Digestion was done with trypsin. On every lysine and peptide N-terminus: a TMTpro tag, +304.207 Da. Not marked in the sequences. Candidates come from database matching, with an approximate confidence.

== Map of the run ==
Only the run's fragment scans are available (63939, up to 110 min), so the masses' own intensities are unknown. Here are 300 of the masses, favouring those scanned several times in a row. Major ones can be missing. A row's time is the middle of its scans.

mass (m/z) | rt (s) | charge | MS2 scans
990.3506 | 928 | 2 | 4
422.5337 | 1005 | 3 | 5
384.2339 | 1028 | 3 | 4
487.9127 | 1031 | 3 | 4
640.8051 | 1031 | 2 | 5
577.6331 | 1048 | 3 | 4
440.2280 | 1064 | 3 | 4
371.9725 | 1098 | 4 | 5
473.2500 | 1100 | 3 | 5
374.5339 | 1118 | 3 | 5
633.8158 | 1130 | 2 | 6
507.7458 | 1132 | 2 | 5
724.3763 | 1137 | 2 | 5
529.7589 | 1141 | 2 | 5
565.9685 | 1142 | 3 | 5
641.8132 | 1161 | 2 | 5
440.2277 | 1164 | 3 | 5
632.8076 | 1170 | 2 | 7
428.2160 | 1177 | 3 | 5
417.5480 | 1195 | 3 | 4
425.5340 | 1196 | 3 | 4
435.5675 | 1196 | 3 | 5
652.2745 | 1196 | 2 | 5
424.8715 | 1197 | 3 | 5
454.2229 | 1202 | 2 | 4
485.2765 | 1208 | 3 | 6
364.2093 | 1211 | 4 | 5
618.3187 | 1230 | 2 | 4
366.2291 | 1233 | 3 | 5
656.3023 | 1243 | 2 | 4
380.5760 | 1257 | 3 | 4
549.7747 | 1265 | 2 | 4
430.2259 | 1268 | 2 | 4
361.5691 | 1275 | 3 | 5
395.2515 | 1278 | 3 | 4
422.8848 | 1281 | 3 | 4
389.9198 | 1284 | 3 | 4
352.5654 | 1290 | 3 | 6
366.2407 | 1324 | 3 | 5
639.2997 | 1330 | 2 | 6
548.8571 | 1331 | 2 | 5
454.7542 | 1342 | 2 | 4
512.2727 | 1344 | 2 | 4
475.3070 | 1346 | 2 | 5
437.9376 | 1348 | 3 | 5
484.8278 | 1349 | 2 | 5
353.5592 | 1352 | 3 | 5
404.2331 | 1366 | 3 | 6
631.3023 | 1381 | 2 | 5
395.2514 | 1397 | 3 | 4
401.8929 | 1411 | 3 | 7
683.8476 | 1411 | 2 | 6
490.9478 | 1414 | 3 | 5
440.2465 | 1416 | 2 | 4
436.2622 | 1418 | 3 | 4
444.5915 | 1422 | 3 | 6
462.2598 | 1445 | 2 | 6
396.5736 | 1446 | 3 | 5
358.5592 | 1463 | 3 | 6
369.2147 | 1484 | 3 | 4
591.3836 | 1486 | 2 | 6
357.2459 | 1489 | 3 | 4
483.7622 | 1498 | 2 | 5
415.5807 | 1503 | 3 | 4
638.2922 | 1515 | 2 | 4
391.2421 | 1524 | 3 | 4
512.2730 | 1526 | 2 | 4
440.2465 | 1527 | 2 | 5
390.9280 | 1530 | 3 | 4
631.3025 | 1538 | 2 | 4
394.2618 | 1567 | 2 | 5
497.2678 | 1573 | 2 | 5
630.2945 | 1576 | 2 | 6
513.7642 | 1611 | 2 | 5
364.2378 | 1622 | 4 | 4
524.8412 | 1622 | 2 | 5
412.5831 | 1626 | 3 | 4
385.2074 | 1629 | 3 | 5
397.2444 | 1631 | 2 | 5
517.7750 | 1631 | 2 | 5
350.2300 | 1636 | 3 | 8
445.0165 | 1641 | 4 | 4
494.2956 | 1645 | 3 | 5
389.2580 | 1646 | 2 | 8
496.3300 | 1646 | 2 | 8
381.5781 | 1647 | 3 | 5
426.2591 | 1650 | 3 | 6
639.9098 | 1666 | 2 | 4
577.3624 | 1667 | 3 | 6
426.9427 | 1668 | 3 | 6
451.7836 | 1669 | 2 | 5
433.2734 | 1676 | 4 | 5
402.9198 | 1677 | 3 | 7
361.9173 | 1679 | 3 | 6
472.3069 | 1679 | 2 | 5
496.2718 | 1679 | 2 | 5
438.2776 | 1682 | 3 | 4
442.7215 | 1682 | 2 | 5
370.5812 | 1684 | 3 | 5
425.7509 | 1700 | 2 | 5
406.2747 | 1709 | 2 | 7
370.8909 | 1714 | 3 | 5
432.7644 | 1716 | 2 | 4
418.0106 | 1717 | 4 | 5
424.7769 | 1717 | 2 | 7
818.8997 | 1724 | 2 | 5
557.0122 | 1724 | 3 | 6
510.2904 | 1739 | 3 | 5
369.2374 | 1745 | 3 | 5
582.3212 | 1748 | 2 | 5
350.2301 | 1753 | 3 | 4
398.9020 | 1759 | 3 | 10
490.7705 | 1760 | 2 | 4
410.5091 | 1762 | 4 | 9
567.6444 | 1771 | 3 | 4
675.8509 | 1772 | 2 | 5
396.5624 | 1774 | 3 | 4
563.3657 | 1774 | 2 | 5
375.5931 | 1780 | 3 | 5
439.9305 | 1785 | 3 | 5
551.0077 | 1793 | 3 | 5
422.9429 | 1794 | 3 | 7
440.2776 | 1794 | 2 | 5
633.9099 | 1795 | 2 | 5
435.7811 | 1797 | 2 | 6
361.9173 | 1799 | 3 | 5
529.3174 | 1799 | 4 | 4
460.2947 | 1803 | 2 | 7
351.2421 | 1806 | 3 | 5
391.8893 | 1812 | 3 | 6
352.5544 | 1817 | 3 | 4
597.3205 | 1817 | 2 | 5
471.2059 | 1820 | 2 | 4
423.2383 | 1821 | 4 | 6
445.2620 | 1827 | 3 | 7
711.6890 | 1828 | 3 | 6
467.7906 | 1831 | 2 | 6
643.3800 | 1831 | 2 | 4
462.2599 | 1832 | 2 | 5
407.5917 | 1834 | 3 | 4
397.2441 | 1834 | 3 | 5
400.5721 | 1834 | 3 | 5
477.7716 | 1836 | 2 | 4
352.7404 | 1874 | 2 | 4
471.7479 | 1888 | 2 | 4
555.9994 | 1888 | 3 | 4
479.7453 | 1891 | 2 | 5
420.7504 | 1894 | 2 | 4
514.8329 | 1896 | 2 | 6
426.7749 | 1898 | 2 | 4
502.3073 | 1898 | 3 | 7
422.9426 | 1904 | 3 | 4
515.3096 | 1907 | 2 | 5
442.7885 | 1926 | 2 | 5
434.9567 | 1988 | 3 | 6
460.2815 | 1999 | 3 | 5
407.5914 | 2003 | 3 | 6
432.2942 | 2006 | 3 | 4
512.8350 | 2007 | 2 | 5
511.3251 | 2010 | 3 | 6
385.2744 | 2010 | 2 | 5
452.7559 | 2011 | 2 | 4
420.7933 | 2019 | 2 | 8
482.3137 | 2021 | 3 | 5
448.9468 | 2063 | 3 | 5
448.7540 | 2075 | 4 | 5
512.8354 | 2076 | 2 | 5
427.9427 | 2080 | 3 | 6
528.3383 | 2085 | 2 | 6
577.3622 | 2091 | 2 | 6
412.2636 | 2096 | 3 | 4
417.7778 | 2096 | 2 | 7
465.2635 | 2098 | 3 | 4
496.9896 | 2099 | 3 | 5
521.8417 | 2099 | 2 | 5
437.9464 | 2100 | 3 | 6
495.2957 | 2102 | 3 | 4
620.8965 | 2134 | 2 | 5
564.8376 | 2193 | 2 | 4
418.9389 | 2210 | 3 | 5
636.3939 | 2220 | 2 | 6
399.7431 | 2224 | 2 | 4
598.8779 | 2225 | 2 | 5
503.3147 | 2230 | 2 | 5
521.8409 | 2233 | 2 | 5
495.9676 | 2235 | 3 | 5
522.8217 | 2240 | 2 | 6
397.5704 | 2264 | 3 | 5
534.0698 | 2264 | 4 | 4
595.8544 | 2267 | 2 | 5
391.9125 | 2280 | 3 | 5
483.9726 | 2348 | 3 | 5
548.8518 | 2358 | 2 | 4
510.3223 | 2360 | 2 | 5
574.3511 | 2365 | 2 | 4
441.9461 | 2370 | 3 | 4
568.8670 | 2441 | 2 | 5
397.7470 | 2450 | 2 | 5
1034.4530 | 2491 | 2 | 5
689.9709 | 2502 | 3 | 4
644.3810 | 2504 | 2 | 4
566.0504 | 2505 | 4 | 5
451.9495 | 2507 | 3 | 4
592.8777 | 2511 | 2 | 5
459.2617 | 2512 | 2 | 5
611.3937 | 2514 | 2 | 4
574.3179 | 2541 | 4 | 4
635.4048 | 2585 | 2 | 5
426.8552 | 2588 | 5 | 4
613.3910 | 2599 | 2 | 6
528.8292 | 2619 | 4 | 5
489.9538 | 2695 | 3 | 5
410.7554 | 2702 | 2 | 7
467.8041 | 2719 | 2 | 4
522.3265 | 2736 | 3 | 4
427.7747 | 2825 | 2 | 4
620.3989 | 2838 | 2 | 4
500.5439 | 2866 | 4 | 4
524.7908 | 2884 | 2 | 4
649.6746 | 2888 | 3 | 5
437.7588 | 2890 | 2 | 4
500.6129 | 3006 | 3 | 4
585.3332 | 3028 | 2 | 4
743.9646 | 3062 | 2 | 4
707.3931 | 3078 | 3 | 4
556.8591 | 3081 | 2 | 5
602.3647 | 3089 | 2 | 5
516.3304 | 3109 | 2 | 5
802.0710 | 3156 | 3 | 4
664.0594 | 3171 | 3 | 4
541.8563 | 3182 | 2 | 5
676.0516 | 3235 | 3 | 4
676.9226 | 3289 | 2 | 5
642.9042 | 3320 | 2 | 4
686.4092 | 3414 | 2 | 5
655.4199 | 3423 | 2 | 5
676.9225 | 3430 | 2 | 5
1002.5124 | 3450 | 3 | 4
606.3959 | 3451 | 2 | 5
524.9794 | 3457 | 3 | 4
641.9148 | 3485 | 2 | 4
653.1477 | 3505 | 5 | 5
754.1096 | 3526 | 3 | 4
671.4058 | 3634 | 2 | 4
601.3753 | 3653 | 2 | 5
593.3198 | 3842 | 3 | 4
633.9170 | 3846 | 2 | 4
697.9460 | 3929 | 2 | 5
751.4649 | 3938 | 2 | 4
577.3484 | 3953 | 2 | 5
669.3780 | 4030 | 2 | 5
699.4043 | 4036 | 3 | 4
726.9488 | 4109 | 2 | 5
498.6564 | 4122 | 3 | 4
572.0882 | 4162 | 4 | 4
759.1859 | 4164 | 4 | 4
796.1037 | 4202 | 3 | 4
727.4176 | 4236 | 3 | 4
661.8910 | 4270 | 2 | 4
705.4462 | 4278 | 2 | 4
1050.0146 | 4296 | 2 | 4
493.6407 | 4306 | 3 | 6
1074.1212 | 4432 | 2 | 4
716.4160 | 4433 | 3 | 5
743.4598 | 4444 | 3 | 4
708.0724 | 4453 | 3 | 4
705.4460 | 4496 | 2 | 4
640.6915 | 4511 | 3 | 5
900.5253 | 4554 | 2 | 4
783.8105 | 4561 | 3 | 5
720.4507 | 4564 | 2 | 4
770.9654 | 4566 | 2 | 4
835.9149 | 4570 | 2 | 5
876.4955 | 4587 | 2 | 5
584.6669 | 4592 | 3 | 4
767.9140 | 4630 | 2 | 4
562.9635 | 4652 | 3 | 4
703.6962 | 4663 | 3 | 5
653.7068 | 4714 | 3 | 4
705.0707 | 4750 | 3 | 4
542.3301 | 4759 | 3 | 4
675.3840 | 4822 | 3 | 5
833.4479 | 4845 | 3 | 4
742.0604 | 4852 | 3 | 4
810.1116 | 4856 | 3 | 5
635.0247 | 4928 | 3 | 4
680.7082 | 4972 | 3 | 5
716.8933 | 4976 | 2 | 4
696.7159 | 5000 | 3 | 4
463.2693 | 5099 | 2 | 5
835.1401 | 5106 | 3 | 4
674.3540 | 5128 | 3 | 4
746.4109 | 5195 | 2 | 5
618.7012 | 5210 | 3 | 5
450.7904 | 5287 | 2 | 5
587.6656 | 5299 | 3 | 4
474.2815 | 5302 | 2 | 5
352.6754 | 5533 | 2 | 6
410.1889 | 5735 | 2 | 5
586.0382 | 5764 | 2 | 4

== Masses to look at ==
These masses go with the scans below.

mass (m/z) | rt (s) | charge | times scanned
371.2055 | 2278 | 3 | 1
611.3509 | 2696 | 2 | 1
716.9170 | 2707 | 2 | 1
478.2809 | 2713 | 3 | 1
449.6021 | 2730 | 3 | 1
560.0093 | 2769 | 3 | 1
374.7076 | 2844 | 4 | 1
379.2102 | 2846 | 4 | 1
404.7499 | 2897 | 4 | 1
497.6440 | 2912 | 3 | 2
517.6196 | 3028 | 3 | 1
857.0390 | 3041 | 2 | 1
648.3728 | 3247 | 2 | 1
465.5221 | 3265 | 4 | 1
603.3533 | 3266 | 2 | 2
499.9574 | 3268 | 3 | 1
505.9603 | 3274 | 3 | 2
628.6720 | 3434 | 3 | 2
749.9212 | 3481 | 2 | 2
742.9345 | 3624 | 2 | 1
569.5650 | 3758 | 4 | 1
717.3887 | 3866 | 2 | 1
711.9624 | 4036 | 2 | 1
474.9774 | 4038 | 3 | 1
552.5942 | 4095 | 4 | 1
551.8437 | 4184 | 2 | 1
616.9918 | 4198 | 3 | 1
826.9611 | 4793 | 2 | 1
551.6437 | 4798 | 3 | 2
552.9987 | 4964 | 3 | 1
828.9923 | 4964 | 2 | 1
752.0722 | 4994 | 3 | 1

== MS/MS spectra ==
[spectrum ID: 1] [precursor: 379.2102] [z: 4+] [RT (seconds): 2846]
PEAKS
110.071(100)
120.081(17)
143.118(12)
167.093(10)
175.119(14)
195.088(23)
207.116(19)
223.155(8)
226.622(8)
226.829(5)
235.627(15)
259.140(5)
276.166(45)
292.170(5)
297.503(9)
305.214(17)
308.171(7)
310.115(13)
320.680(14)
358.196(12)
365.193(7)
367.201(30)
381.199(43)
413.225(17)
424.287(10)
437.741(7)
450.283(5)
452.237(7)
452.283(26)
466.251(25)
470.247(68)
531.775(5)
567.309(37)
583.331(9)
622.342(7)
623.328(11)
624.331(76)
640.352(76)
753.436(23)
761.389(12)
Likeliest peptide: FDGHIGIGHTR
P(correct): 99%
Fragment annotation: 110.071 (immonium H), 624.331 (b(3)), 640.352 (y(6)), 470.247 (y(4)), 276.166 (y(2)), 381.199 (b(4)++), 567.309 (b(2)), 452.283 (b(1)), 466.251 (b(6)++), 195.088 (internal GH), 753.436 (y(7)), 207.116 (y(3)++), 120.081 (immonium F), 413.225 (y(3)), 305.214 (cleaved tag), 235.627 (y(4)++), 320.680 (y(6)++), 175.119 (y(1)), 310.115 (internal DGH), 761.389 (b(4)), 623.328 (y(6)-NH3), 167.093 (internal GH-CO), 424.287 (a(1)), 583.331 (y(5)), 297.503 (y(8)+++), 226.622 (y(4)-H2O++), 365.193 (internal GHIG), 308.171 (internal GHI), 622.342 (y(6)-H2O), 452.237 (y(4)-H2O), 437.741 (b(5)++), 292.170 (y(5)++), 259.140 (y(2)-NH3), 531.775 (y(10)++)

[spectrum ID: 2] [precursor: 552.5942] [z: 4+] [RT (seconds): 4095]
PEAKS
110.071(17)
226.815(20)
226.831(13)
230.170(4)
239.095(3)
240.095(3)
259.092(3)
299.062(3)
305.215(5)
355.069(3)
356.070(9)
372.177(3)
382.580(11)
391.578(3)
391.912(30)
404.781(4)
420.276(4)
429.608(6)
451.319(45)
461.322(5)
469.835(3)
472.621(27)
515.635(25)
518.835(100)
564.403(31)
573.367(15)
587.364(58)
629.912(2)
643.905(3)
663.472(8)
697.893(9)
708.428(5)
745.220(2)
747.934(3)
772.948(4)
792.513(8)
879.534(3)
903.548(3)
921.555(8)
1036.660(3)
Likeliest peptide: KALDHIEEVIK
P(correct): 99%
Fragment annotation: 518.835 (b(4)++), 587.364 (b(5)++), 451.319 (y(1)), 564.403 (y(2)), 391.912 (b(5)+++), 472.621 (b(7)+++), 515.635 (b(8)+++), 110.071 (immonium H), 663.472 (y(3)), 921.555 (y(5)), 792.513 (y(4)), 429.608 (b(6)+++), 305.215 (cleaved tag), 461.322 (b(3)++), 708.428 (b(7)++), 772.948 (b(8)++), 404.781 (b(2)++), 259.092 (internal EE), 643.905 (b(6)++), 372.177 (internal IEE), 903.548 (y(5)-H2O), 1036.660 (b(4))

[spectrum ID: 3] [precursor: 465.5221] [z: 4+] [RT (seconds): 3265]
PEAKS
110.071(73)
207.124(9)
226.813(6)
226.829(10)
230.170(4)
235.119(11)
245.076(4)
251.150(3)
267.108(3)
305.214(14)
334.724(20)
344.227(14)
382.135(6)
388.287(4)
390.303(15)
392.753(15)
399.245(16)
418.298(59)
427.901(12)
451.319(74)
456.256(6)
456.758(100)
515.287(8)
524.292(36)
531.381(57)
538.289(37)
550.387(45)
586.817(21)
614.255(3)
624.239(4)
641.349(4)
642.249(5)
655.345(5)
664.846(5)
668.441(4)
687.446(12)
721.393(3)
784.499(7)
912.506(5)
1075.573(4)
Likeliest peptide: ILHEDYPHVK
P(correct): 99%
Fragment annotation: 456.758 (b(5)++), 451.319 (y(1)), 110.071 (immonium H), 418.298 (b(1)), 531.381 (b(2)), 550.387 (y(2)), 538.289 (b(6)++), 586.817 (b(7)++), 334.724 (b(3)++), 399.245 (b(4)++), 390.303 (a(1)), 392.753 (y(4)++), 344.227 (y(3)++), 305.214 (cleaved tag), 687.446 (y(3)), 235.119 (internal PH), 207.124 (internal PH-CO), 784.499 (y(4)), 382.135 (internal HED), 912.506 (b(5)), 664.846 (y(8)++), 655.345 (b(8)++), 1075.573 (b(6)), 668.441 (b(3)), 245.076 (internal ED), 251.150 (internal LH), 267.108 (internal HE), 721.393 (y(9)++)

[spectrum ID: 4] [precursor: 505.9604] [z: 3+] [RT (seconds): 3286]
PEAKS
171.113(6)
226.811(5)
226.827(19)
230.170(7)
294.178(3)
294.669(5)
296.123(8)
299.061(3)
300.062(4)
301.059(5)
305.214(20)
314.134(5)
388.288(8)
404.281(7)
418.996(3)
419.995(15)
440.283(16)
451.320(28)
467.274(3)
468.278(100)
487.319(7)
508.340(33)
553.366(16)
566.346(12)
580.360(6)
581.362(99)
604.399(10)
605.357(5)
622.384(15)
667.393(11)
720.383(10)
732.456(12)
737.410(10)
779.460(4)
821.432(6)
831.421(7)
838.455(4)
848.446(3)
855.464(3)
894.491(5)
Likeliest peptide: YLPTDNGK
P(correct): 99%
Fragment annotation: 468.278 (b(1)), 581.362 (b(2)), 508.340 (y(2)), 451.320 (y(1)), 305.214 (cleaved tag), 440.283 (a(1)), 553.366 (a(2)), 622.384 (y(3)), 737.410 (y(4)), 720.383 (y(4)-NH3), 296.123 (internal PTD-H2O), 821.432 (y(5)-NH3), 894.491 (b(5)), 605.357 (y(3)-NH3), 314.134 (internal PTD), 779.460 (b(4)), 838.455 (y(5))

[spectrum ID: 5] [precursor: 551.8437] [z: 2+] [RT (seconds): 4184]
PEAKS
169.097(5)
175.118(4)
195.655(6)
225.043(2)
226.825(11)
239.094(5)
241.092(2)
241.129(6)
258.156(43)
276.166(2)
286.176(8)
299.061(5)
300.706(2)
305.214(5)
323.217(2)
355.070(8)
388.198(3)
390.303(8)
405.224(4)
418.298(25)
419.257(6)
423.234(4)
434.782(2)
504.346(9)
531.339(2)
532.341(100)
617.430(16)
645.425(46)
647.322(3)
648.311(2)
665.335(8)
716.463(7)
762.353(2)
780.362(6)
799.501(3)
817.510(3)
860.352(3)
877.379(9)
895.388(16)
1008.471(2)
Likeliest peptide: NIIATPAV
P(correct): 95%
Fragment annotation: 532.341 (b(2)), 645.425 (b(3)), 617.430 (a(3)), 504.346 (a(2)), 286.176 (y(3)), 716.463 (b(4)), 419.257 (b(1)), 305.214 (cleaved tag), 169.097 (internal PA), 817.510 (b(5)), 799.501 (b(5)-H2O)
Probable second peptide in the scan: INLLDDNQFTR/3 at m/z 551.64, with 175.118 (y(1)), 276.166 (y(2)), 423.234 (y(3)), 665.335 (y(5)), 780.362 (y(6)), 895.388 (y(7)), 1008.471 (y(8))

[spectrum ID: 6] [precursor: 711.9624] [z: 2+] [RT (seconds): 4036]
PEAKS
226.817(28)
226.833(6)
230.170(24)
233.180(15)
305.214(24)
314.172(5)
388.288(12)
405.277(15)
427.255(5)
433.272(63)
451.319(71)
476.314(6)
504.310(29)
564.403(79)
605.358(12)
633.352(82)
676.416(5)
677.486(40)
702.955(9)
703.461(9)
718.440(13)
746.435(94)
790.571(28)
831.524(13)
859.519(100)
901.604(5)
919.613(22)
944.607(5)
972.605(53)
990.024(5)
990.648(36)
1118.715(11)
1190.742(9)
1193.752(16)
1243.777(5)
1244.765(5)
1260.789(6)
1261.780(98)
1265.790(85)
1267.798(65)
Likeliest peptide: QAELILK
P(correct): 99%
Fragment annotation: 859.519 (b(5)), 746.435 (b(4)), 633.352 (b(3)), 564.403 (y(2)), 451.319 (y(1)), 433.272 (b(1)), 972.605 (b(6)), 677.486 (y(3)), 990.648 (y(6)), 504.310 (b(2)), 790.571 (y(4)), 305.214 (cleaved tag), 919.613 (y(5)), 405.277 (a(1)), 831.524 (a(5)), 718.440 (a(4)), 605.358 (a(3)), 703.461 (prec-H2O++ M+1), 702.955 (prec-H2O++), 476.314 (a(2)), 944.607 (a(6)), 901.604 (y(5)-H2O), 427.255 (internal AELI), 314.172 (internal AEL)

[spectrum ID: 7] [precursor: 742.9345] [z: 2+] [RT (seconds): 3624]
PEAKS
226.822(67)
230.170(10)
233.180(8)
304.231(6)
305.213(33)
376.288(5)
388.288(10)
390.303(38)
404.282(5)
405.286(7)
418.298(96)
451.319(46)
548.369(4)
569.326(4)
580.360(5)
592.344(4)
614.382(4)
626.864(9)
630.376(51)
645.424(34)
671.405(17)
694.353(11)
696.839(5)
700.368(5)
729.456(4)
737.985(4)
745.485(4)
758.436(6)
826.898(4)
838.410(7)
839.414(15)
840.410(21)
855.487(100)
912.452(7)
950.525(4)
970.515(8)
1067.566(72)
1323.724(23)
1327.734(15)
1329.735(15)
Likeliest peptide: LPDPSGYK
P(correct): 99%
Fragment annotation: 855.487 (y(5)), 418.298 (b(1)), 1067.566 (y(7)), 630.376 (b(3)), 451.319 (y(1)), 390.303 (a(1)), 305.213 (cleaved tag), 671.405 (y(3)), 970.515 (y(6)), 758.436 (y(4)), 614.382 (y(2))

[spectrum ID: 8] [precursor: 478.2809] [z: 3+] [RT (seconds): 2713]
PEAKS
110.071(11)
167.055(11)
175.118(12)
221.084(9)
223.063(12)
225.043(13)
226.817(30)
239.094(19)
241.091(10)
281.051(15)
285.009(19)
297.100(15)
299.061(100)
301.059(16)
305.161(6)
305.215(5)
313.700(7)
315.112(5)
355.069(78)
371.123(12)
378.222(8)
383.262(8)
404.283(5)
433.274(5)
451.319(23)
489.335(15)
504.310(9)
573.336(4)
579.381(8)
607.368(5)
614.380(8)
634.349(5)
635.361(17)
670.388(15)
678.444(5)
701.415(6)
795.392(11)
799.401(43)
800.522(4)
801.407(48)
Likeliest peptide: VSGSPSYK
P(correct): 90%
Fragment annotation: 451.319 (y(1)), 635.361 (b(4)), 614.380 (y(2)), 701.415 (y(3)), 607.368 (a(4)), 305.215 (cleaved tag), 404.283 (b(1))

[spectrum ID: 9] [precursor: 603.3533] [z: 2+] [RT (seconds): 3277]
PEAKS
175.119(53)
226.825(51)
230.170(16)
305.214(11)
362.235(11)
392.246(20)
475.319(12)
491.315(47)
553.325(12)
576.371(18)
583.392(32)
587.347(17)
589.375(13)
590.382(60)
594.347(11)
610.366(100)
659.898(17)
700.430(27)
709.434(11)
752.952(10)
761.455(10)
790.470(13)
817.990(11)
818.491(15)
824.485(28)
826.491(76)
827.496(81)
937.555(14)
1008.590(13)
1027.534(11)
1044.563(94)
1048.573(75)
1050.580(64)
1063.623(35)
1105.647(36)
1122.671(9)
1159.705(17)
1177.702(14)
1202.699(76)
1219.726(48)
Likeliest peptide: GPQIIMSR
P(correct): 90%
Fragment annotation: 175.119 (y(1)), 700.430 (b(4)), 587.347 (b(3)), 305.214 (cleaved tag), 362.235 (b(1)), 594.347 (prec-H2O++)

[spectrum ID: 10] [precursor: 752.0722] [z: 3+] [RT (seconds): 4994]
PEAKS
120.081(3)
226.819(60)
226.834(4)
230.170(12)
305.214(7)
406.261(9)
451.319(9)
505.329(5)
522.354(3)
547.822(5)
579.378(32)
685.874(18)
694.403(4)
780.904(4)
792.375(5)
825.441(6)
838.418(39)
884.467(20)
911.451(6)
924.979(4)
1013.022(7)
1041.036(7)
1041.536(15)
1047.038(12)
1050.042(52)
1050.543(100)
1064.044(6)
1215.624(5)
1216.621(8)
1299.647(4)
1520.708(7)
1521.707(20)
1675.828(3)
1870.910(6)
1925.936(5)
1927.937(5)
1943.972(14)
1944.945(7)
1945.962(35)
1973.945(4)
Likeliest peptide: TVTYDFERLMDGAK
P(correct): 99%
Fragment annotation: 838.418 (b(11)++), 579.378 (y(3)), 884.467 (b(5)), 685.874 (y(9)++), 406.261 (b(1)), 451.319 (y(1)), 305.214 (cleaved tag), 825.441 (y(5)), 505.329 (b(2)), 547.822 (y(7)++), 694.403 (y(4)), 924.979 (y(13)++), 780.904 (b(10)++), 1299.647 (b(8)-NH3), 120.081 (immonium F), 1675.828 (b(11)), 522.354 (y(2))

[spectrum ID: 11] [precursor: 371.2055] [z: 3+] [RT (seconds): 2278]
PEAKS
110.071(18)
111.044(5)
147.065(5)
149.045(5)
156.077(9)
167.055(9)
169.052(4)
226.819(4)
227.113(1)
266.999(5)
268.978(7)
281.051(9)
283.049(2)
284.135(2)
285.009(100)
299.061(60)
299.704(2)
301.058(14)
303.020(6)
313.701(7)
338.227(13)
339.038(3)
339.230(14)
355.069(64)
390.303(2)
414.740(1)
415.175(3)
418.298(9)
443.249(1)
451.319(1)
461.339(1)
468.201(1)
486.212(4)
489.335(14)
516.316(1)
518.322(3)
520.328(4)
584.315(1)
Likeliest peptide: LAHAMGAH
P(correct): 99%
Fragment annotation: 110.071 (immonium H), 489.335 (b(2)), 418.298 (b(1)), 156.077 (y(1)), 313.701 (b(3)++), 486.212 (y(5)), 415.175 (y(4)), 390.303 (a(1)), 284.135 (y(3)), 227.113 (y(2)), 443.249 (b(6)++), 414.740 (b(5)++), 461.339 (a(2))

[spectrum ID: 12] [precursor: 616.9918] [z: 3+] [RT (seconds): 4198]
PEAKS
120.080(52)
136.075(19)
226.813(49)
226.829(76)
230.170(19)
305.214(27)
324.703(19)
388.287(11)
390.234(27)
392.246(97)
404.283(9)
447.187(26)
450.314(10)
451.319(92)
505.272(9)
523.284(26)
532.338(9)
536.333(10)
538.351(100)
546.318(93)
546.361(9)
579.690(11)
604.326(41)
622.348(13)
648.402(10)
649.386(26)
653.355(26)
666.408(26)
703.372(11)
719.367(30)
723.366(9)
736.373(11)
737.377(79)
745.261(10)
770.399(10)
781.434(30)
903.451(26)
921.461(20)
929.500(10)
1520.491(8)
Likeliest peptide: W(diox)VDPSFDQSK
P(correct): 90%
Fragment annotation: 538.351 (y(2)), 451.319 (y(1)), 737.377 (b(3)), 120.080 (immonium F), 781.434 (y(4)), 719.367 (b(3)-H2O), 305.214 (cleaved tag), 903.451 (b(5)-H2O), 649.386 (y(3)-NH3), 666.408 (y(3)), 523.284 (b(1)), 447.187 (internal DPSF), 921.461 (b(5)), 324.703 (y(3)-H2O++), 622.348 (b(2)), 648.402 (y(3)-H2O)

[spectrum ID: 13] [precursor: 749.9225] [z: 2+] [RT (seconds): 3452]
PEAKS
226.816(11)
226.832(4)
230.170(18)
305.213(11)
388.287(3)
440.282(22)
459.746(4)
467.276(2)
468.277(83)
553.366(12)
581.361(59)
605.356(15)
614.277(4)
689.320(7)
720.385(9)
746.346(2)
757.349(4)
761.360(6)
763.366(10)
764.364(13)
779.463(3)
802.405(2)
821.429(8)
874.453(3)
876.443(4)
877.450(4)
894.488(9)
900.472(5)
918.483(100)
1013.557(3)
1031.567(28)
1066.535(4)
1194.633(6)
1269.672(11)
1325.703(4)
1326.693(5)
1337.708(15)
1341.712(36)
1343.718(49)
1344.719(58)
Against scan 4, this peptide measures about 17.03 Da lighter. Shared peaks include scan 4's b(1), b(2), b(4) and b(5). Shifted by that mass: that scan's y(3) to 605.356, y(4) to 720.385, y(5) to 821.429.
Likeliest peptide: YLPTDN(-nh3)GK
P(correct): 75%
Fragment annotation: 918.483 (y(6)), 468.277 (b(1)), 581.361 (b(2)), 1031.567 (y(7)), 440.282 (a(1)), 605.356 (y(3)), 553.366 (a(2)), 305.213 (cleaved tag), 720.385 (y(4)), 894.488 (b(5)), 821.429 (y(5)), 900.472 (y(6)-H2O), 459.746 (y(6)++), 1013.557 (y(7)-H2O), 779.463 (b(4))

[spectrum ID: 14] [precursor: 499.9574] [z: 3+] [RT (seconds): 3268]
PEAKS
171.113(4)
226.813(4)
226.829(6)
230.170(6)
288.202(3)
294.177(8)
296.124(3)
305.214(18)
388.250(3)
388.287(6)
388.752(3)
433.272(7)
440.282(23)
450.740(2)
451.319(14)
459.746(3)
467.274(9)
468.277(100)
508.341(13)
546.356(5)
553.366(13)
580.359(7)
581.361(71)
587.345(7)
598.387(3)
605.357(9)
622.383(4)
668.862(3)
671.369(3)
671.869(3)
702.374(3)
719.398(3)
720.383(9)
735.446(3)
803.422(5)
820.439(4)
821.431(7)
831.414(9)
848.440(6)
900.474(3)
Relative to scan 4, the neutral mass is about 18.01 Da lighter. Recurring here: that scan's b(1), b(2), y(1), y(2) and y(3). Shifted by that mass: scan 4's y(4) to 719.398.
Likeliest peptide: YLPTD(-h2o)NGK
P(correct): 75%
Not ruled out: YLPT(-h2o)DNGK (15%)
Fragment annotation, assuming the first: 468.277 (b(1)), 581.361 (b(2)), 440.282 (a(1)), 305.214 (cleaved tag), 451.319 (y(1)), 553.366 (a(2)), 508.341 (y(2)), 605.357 (y(3)-NH3), 803.422 (y(5)-NH3), 622.383 (y(3)), 296.124 (internal PTD(-h2o)), 702.374 (y(4)-NH3), 900.474 (y(6)-NH3), 719.398 (y(4)), 450.740 (y(6)-NH3++)

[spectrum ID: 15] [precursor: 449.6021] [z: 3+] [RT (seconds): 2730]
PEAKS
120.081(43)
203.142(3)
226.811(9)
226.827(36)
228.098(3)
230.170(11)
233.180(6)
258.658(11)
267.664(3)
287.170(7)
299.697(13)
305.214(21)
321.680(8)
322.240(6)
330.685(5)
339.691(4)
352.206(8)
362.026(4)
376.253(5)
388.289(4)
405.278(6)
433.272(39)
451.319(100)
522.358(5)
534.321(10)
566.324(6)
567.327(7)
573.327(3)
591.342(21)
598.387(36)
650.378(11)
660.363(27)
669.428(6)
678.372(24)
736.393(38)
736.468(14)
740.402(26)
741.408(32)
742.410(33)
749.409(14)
Likeliest peptide: QTGSAFK
P(correct): 99%
Fragment annotation: 451.319 (y(1)), 120.081 (immonium F), 433.272 (b(1)), 598.387 (y(2)), 660.363 (b(4)-H2O), 678.372 (b(4)), 591.342 (b(3)), 305.214 (cleaved tag), 749.409 (b(5)), 299.697 (y(2)++), 650.378 (a(4)), 534.321 (b(2)), 669.428 (y(3)), 405.278 (a(1)), 573.327 (b(3)-H2O)

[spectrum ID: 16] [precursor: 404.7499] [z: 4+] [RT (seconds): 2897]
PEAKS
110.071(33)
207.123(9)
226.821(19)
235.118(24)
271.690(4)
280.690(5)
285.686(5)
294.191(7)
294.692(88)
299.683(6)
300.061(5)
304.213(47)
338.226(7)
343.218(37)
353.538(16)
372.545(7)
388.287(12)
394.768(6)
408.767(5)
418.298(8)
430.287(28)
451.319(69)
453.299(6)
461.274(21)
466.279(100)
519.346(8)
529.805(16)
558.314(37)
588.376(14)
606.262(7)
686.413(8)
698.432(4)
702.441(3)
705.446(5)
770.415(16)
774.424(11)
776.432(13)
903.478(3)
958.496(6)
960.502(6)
Likeliest peptide: LRELDPHK
P(correct): 85%
Fragment annotation: 466.279 (b(5)++), 294.692 (y(2)++), 451.319 (y(1)), 343.218 (y(3)++), 110.071 (immonium H), 235.118 (internal PH), 588.376 (y(2)), 207.123 (internal PH-CO), 686.413 (b(3)-NH3), 418.298 (b(1)), 408.767 (b(4)++)

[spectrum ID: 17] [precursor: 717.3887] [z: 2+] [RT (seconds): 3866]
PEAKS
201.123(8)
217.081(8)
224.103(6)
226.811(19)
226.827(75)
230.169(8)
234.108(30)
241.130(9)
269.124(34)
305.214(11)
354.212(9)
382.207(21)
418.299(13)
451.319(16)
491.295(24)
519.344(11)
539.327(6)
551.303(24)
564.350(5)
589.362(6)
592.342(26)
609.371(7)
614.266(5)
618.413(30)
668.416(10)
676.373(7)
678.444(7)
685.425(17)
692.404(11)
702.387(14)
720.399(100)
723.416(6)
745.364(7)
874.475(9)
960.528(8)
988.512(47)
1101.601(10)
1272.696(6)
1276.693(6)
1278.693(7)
Likeliest peptide: WTQPGNIVTN
P(correct): 99%
Fragment annotation: 720.399 (b(3)), 988.512 (b(6)), 269.124 (internal PGN), 234.108 (y(2)), 592.342 (b(2)), 491.295 (b(1)), 382.207 (internal PGNI), 702.387 (b(3)-H2O), 305.214 (cleaved tag), 692.404 (a(3)), 1101.601 (b(7)), 874.475 (b(5)), 217.081 (y(2)-NH3), 960.528 (a(6)), 201.123 (internal VT), 564.350 (a(2))

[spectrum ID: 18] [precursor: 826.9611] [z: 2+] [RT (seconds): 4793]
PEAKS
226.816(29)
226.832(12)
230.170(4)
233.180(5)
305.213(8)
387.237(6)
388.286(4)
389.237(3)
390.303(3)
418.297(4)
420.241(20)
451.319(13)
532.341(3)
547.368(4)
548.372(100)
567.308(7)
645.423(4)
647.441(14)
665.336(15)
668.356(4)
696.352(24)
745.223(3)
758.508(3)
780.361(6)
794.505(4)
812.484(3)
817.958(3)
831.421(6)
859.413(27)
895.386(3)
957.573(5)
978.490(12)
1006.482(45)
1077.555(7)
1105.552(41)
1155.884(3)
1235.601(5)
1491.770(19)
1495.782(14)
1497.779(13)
Likeliest peptide: DFEYFVPK
P(correct): 99%
Fragment annotation: 548.372 (y(2)), 1006.482 (b(5)), 1105.552 (b(6)), 859.413 (b(4)), 696.352 (b(3)), 420.241 (b(1)), 647.441 (y(3)), 451.319 (y(1)), 978.490 (a(5)), 305.213 (cleaved tag), 1077.555 (a(6)), 567.308 (b(2)), 831.421 (a(4)), 957.573 (y(5)), 668.356 (a(3)), 794.505 (y(4)), 817.958 (prec-H2O++)
Probable second peptide in the scan: INLLDDNQFTR/2 at m/z 826.95, with 532.341 (b(2)), 645.423 (b(3)), 665.336 (y(5)), 758.508 (b(4)), 780.361 (y(6)), 895.386 (y(7)), 1235.601 (y(10))

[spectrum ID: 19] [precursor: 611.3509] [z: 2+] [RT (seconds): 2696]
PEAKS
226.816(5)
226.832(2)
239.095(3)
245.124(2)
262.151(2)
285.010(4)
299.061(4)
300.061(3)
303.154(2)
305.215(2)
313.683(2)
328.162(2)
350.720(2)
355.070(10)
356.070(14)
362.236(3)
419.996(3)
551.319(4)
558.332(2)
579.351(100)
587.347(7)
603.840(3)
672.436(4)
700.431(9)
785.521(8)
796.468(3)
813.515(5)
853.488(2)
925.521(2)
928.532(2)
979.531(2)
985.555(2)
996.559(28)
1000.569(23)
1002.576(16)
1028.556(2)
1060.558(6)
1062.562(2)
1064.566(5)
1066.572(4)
Relative to scan 9, the neutral mass is about 16.00 Da heavier. Recurring here: that scan's b(1), b(3) and b(4).
Likeliest peptide: GPQIIM(ox)SR
P(correct): 90%
Fragment annotation: 579.351 (prec-CH4SO++), 700.431 (b(4)), 785.521 (a(5)), 587.347 (b(3)), 813.515 (b(5)), 672.436 (a(4)), 362.236 (b(1)), 796.468 (y(7)-CH4SO), 305.215 (cleaved tag), 245.124 (y(2)-NH3), 262.151 (y(2))

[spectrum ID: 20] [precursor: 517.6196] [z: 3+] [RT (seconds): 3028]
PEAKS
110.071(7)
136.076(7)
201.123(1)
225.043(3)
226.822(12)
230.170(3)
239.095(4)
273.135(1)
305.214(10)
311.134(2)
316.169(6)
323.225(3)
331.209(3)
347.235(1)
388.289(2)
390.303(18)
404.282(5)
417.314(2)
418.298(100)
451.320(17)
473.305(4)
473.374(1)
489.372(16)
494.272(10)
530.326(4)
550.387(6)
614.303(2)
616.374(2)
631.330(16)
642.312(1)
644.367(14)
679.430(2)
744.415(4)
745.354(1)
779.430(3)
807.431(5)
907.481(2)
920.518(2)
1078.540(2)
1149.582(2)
Likeliest peptide: PAGNYIHYGVR
P(correct): 99%
Fragment annotation: 631.330 (y(5)), 644.367 (b(4)), 305.214 (cleaved tag), 494.272 (y(4)), 110.071 (immonium H), 136.076 (immonium Y), 316.169 (y(5)++), 807.431 (b(5)), 530.326 (b(3)), 473.305 (b(2)), 744.415 (y(6)), 331.209 (y(3)), 1078.540 (y(9)), 1149.582 (y(10)), 614.303 (y(5)-NH3), 920.518 (b(6)), 907.481 (y(7)), 616.374 (a(4))

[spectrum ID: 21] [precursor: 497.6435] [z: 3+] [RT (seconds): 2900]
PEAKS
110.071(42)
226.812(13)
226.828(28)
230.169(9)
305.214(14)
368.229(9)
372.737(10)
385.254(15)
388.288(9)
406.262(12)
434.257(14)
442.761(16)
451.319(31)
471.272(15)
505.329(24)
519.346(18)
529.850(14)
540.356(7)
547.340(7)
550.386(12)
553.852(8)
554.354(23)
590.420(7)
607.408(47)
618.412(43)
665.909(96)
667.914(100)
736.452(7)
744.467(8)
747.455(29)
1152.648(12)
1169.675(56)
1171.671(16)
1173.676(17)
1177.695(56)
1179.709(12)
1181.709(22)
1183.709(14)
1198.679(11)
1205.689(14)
Likeliest peptide: TVLEHGVK
P(correct): 99%
Fragment annotation: 607.408 (y(3)), 618.412 (b(3)), 110.071 (immonium H), 451.319 (y(1)), 747.455 (b(4)), 505.329 (b(2)), 442.761 (b(5)++), 471.272 (b(6)++), 305.214 (cleaved tag), 550.386 (y(2)), 406.262 (b(1)), 372.737 (y(4)++), 744.467 (y(4)), 590.420 (a(3))

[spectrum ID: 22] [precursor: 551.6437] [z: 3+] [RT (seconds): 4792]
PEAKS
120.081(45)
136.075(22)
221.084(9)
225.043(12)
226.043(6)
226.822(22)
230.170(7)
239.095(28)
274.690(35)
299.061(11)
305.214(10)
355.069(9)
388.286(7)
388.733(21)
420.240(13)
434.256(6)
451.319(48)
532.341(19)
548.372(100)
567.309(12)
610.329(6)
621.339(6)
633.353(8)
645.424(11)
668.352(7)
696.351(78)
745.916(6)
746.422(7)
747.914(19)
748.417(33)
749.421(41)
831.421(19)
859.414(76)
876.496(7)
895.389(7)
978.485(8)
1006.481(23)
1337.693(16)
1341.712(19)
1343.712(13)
The same neutral mass as scan 18, at another charge and at about the same time. Shared peaks include that scan's b(1), b(2), b(3), b(4), b(5), y(1) and y(2).
Likeliest peptide: DFEYFVPK
P(correct): 99%
Fragment annotation: 548.372 (y(2)), 696.351 (b(3)), 859.414 (b(4)), 451.319 (y(1)), 120.081 (immonium F), 274.690 (y(2)++), 1006.481 (b(5)), 136.075 (immonium Y), 831.421 (a(4)), 420.240 (b(1)), 567.309 (b(2)), 305.214 (cleaved tag), 978.485 (a(5)), 668.352 (a(3))

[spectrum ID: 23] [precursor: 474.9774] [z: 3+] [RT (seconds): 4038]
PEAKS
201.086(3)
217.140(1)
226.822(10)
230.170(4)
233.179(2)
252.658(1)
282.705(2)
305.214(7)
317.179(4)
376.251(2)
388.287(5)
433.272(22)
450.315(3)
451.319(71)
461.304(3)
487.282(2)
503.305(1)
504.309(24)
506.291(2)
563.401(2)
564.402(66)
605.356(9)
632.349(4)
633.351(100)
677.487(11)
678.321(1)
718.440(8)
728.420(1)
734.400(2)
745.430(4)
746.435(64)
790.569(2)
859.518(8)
The same neutral mass as scan 6, in a different charge state and at about the same time. The peaks in common include that scan's b(2), b(3), b(4), b(5), y(1), y(2), y(3) and y(4).
Likeliest peptide: QAELILK
P(correct): 99%
Fragment annotation: 633.351 (b(3)), 451.319 (y(1)), 564.402 (y(2)), 746.435 (b(4)), 504.309 (b(2)), 433.272 (b(1)), 677.487 (y(3)), 605.356 (a(3)), 718.440 (a(4)), 859.518 (b(5)), 305.214 (cleaved tag), 201.086 (internal AE), 487.282 (b(2)-NH3), 790.569 (y(4)), 282.705 (y(2)++), 728.420 (b(4)-H2O)

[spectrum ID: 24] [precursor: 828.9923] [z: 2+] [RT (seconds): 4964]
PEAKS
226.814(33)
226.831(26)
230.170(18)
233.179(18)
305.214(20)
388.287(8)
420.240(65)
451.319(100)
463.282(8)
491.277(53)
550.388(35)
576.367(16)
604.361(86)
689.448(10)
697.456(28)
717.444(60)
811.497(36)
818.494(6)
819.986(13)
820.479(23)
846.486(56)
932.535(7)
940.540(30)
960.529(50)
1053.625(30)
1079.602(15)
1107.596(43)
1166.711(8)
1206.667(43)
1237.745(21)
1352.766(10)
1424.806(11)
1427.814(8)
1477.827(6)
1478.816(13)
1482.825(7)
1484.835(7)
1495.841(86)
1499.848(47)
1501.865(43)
Likeliest peptide: DALLENFVK
P(correct): 99%
Fragment annotation: 451.319 (y(1)), 604.361 (b(3)), 420.240 (b(1)), 717.444 (b(4)), 846.486 (b(5)), 491.277 (b(2)), 960.529 (b(6)), 1107.596 (b(7)), 1206.667 (b(8)), 811.497 (y(4)), 550.388 (y(2)), 1053.625 (y(6)), 940.540 (y(5)), 697.456 (y(3)), 820.479 (prec-NH3++), 1237.745 (y(8)), 305.214 (cleaved tag), 576.367 (a(3)), 1079.602 (a(7)), 819.986 (prec-H2O++), 689.448 (a(4)), 463.282 (a(2)), 1166.711 (y(7)), 932.535 (a(6)), 818.494 (a(5))

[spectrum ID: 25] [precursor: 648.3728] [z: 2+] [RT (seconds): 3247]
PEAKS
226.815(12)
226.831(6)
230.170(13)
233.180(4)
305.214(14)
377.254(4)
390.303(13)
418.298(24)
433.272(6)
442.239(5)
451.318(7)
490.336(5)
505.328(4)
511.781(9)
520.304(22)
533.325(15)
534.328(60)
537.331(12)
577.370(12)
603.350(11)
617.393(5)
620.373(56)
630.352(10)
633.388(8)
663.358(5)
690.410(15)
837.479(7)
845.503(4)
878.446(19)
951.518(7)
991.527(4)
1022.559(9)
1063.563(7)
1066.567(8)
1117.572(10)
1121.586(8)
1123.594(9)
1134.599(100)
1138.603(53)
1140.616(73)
Likeliest peptide: ISQGFNAVR
P(correct): 99%
Fragment annotation: 418.298 (b(1)), 878.446 (y(8)), 690.410 (b(4)), 305.214 (cleaved tag), 390.303 (a(1)), 1022.559 (b(7)), 633.388 (b(3)), 951.518 (b(6)), 837.479 (b(5)), 442.239 (y(4)-NH3), 663.358 (y(6)), 505.328 (b(2))

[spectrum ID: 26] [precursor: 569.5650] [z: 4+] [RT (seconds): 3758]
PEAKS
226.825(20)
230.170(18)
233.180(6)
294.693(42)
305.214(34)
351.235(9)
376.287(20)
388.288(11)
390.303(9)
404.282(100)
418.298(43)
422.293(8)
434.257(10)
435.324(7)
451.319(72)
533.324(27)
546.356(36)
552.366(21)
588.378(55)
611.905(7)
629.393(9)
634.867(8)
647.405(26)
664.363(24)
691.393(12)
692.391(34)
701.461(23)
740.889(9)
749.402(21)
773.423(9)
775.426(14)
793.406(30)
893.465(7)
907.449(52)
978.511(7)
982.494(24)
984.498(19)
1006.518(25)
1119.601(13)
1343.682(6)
Likeliest peptide: IQTMDNQADRFVTK
P(correct): 99%
Fragment annotation: 451.319 (y(1)), 418.298 (b(1)), 546.356 (b(2)), 305.214 (cleaved tag), 647.405 (b(3)), 552.366 (y(2)), 749.402 (y(10)++), 629.393 (b(3)-H2O), 740.889 (y(10)-NH3++), 390.303 (a(1)), 634.867 (y(8)++), 893.465 (b(5))
Probable second peptide in the scan: EVMENVLHK/3 at m/z 569.66, with 533.324 (b(2)), 588.378 (y(2)), 664.363 (b(3)), 701.461 (y(3)), 793.406 (b(4)), 907.449 (b(5)), 1006.518 (b(6)), 1119.601 (b(7))

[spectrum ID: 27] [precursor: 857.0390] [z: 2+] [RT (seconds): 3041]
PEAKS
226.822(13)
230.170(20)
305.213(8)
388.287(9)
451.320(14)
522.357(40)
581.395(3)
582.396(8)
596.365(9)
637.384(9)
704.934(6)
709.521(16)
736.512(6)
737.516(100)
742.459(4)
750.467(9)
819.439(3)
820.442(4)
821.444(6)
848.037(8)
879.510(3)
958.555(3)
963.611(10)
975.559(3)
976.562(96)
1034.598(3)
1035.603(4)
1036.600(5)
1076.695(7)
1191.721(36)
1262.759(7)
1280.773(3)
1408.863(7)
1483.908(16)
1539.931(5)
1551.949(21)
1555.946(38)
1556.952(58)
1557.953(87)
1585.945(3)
Likeliest peptide: KPELDAK
P(correct): 99%
Fragment annotation: 737.516 (b(1)), 976.562 (y(6)), 522.357 (y(2)), 1191.721 (b(5)), 709.521 (a(1)), 451.320 (y(1)), 963.611 (b(3)), 637.384 (y(3)), 596.365 (b(5)++), 750.467 (y(4)), 848.037 (prec-H2O++), 305.213 (cleaved tag), 1262.759 (b(6)), 1076.695 (b(4)), 958.555 (y(6)-H2O), 879.510 (y(5))

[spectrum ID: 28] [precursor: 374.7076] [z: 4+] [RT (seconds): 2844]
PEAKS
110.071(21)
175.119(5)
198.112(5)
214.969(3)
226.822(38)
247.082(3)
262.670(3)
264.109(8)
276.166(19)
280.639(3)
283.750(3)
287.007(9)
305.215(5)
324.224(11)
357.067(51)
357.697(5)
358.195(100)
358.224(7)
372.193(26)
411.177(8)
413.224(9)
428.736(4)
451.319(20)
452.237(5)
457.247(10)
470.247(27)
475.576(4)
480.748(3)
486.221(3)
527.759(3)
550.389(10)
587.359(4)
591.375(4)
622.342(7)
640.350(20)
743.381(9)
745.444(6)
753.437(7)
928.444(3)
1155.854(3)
Against scan 1, the neutral mass is about 18.01 Da lighter. Shared peaks include that scan's y(1), y(2), y(3), y(4), y(6) and y(7). Shifted by that mass, divided by the ion's charge: scan 1's b(4) to 743.381, b(4)++ to 372.193, b(5)++ to 428.736, b(6)++ to 457.247.
Likeliest peptide: FD(-h2o)GHIGIGHTR
P(correct): 85%
Fragment annotation: 470.247 (y(4)), 372.193 (b(4)++), 110.071 (immonium H), 640.350 (y(6)), 276.166 (y(2)), 457.247 (b(6)++), 413.224 (y(3)), 743.381 (b(4)), 753.437 (y(7)), 622.342 (y(6)-H2O), 305.215 (cleaved tag), 198.112 (y(3)-H2O++), 175.119 (y(1)), 452.237 (y(4)-H2O), 428.736 (b(5)++)

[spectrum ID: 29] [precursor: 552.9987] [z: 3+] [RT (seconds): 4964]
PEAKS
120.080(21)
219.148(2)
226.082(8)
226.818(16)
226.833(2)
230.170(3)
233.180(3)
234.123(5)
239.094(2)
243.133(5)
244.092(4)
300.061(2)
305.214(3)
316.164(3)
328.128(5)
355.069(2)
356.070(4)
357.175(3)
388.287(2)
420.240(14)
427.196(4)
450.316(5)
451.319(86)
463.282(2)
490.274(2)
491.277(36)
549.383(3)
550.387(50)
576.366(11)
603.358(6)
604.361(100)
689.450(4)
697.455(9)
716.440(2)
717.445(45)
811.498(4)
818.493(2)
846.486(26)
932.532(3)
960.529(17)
The same neutral mass as scan 24, in a different charge state and at about the same time. Shared peaks include that scan's b(3), b(4), b(5), b(6), y(1), y(2), y(3) and y(4).
Likeliest peptide: DALLENFVK
P(correct): 99%
Fragment annotation: 604.361 (b(3)), 451.319 (y(1)), 550.387 (y(2)), 717.445 (b(4)), 491.277 (b(2)), 846.486 (b(5)), 120.080 (immonium F), 960.529 (b(6)), 420.240 (b(1)), 576.366 (a(3)), 697.455 (y(3)), 226.082 (internal EN-H2O), 243.133 (internal LE), 244.092 (internal EN), 811.498 (y(4)), 689.450 (a(4)), 305.214 (cleaved tag), 357.175 (internal LEN), 932.532 (a(6)), 463.282 (a(2)), 818.493 (a(5))

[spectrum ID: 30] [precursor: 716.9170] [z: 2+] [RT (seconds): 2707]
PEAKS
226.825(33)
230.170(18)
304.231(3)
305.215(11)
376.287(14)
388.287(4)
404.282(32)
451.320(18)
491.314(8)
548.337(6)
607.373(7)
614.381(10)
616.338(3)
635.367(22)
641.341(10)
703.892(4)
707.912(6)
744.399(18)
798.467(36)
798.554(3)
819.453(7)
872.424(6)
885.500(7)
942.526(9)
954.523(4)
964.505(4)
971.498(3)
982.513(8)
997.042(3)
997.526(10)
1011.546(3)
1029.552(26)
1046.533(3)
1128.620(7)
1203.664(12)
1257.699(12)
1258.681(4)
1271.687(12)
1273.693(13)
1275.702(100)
The same neutral mass as scan 8, at another charge and at about the same time. Shared peaks include scan 8's b(1), b(4), y(1) and y(2).
Likeliest peptide: VSGSPSYK
P(correct): 99%
Fragment annotation: 798.467 (y(4)), 404.282 (b(1)), 1029.552 (y(7)), 635.367 (b(4)), 451.320 (y(1)), 376.287 (a(1)), 305.215 (cleaved tag), 614.381 (y(2)), 942.526 (y(6)), 491.314 (b(2)), 982.513 (b(7)), 607.373 (a(4)), 885.500 (y(5)), 819.453 (b(6)), 548.337 (b(3)), 707.912 (prec-H2O++), 954.523 (a(7)), 964.505 (b(7)-H2O), 1011.546 (y(7)-H2O)

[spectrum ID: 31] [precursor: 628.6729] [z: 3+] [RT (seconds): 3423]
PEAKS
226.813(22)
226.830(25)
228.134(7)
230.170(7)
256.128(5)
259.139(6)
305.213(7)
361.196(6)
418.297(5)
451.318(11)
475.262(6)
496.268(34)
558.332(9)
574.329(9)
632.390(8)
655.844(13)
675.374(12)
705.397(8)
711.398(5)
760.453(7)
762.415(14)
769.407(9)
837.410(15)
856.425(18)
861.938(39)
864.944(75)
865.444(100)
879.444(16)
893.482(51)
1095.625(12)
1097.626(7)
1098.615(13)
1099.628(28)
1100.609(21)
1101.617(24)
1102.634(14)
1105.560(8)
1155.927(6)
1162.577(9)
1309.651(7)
Likeliest peptide: NRFGPDAFTVQATR
P(correct): 99%
Fragment annotation: 893.482 (y(8)), 496.268 (b(6)++), 762.415 (b(4)-NH3), 655.844 (b(9)++), 675.374 (y(6)), 574.329 (y(5)), 1162.577 (y(11)), 769.407 (b(11)++), 558.332 (b(2)-NH3), 1105.560 (y(10)), 705.397 (b(3)-NH3), 305.213 (cleaved tag), 1309.651 (y(12)), 475.262 (y(4)), 361.196 (internal RFG), 259.139 (y(2)-NH3)

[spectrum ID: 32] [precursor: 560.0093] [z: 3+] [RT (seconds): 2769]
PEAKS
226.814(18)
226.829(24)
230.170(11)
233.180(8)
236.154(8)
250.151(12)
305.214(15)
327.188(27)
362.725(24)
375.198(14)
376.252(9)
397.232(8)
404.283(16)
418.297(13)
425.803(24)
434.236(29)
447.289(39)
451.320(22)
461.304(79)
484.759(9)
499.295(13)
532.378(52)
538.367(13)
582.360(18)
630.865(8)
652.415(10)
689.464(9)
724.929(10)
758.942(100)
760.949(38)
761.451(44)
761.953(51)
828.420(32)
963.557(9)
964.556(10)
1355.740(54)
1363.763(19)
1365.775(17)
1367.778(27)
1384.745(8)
Likeliest peptide: IKPQVEAER
P(correct): 90%
Fragment annotation: 828.420 (y(7)), 425.803 (b(2)++), 305.214 (cleaved tag), 375.198 (y(3)), 418.297 (b(1)), 652.415 (b(6)++), 630.865 (y(8)++)

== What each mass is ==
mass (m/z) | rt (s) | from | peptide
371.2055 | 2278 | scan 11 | LAHAMGAH
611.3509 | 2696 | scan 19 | GPQIIM(ox)SR
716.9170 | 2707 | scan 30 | VSGSPSYK
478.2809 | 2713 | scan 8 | VSGSPSYK
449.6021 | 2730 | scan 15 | QTGSAFK
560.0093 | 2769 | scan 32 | IKPQVEAER
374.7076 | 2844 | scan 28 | FD(-h2o)GHIGIGHTR
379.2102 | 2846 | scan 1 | FDGHIGIGHTR
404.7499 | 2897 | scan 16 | LRELDPHK
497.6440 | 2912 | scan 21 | TVLEHGVK
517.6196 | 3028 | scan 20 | PAGNYIHYGVR
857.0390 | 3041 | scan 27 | KPELDAK
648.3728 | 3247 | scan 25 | ISQGFNAVR
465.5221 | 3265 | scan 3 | ILHEDYPHVK
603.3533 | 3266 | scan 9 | GPQIIMSR
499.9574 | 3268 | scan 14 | YLPTD(-h2o)NGK (site uncertain)
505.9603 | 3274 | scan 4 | YLPTDNGK
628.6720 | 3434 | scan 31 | NRFGPDAFTVQATR
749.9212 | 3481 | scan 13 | YLPTDN(-nh3)GK (uncertain)
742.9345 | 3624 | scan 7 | LPDPSGYK
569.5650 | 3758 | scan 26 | IQTMDNQADRFVTK
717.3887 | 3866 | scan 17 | WTQPGNIVTN
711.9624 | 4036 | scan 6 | QAELILK
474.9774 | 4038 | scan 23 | QAELILK
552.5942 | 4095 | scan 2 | KALDHIEEVIK
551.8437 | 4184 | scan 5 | NIIATPAV
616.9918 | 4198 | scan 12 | W(diox)VDPSFDQSK
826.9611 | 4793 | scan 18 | DFEYFVPK
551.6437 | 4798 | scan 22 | DFEYFVPK
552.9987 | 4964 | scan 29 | DALLENFVK
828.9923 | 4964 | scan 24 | DALLENFVK
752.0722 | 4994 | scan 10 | TVTYDFERLMDGAK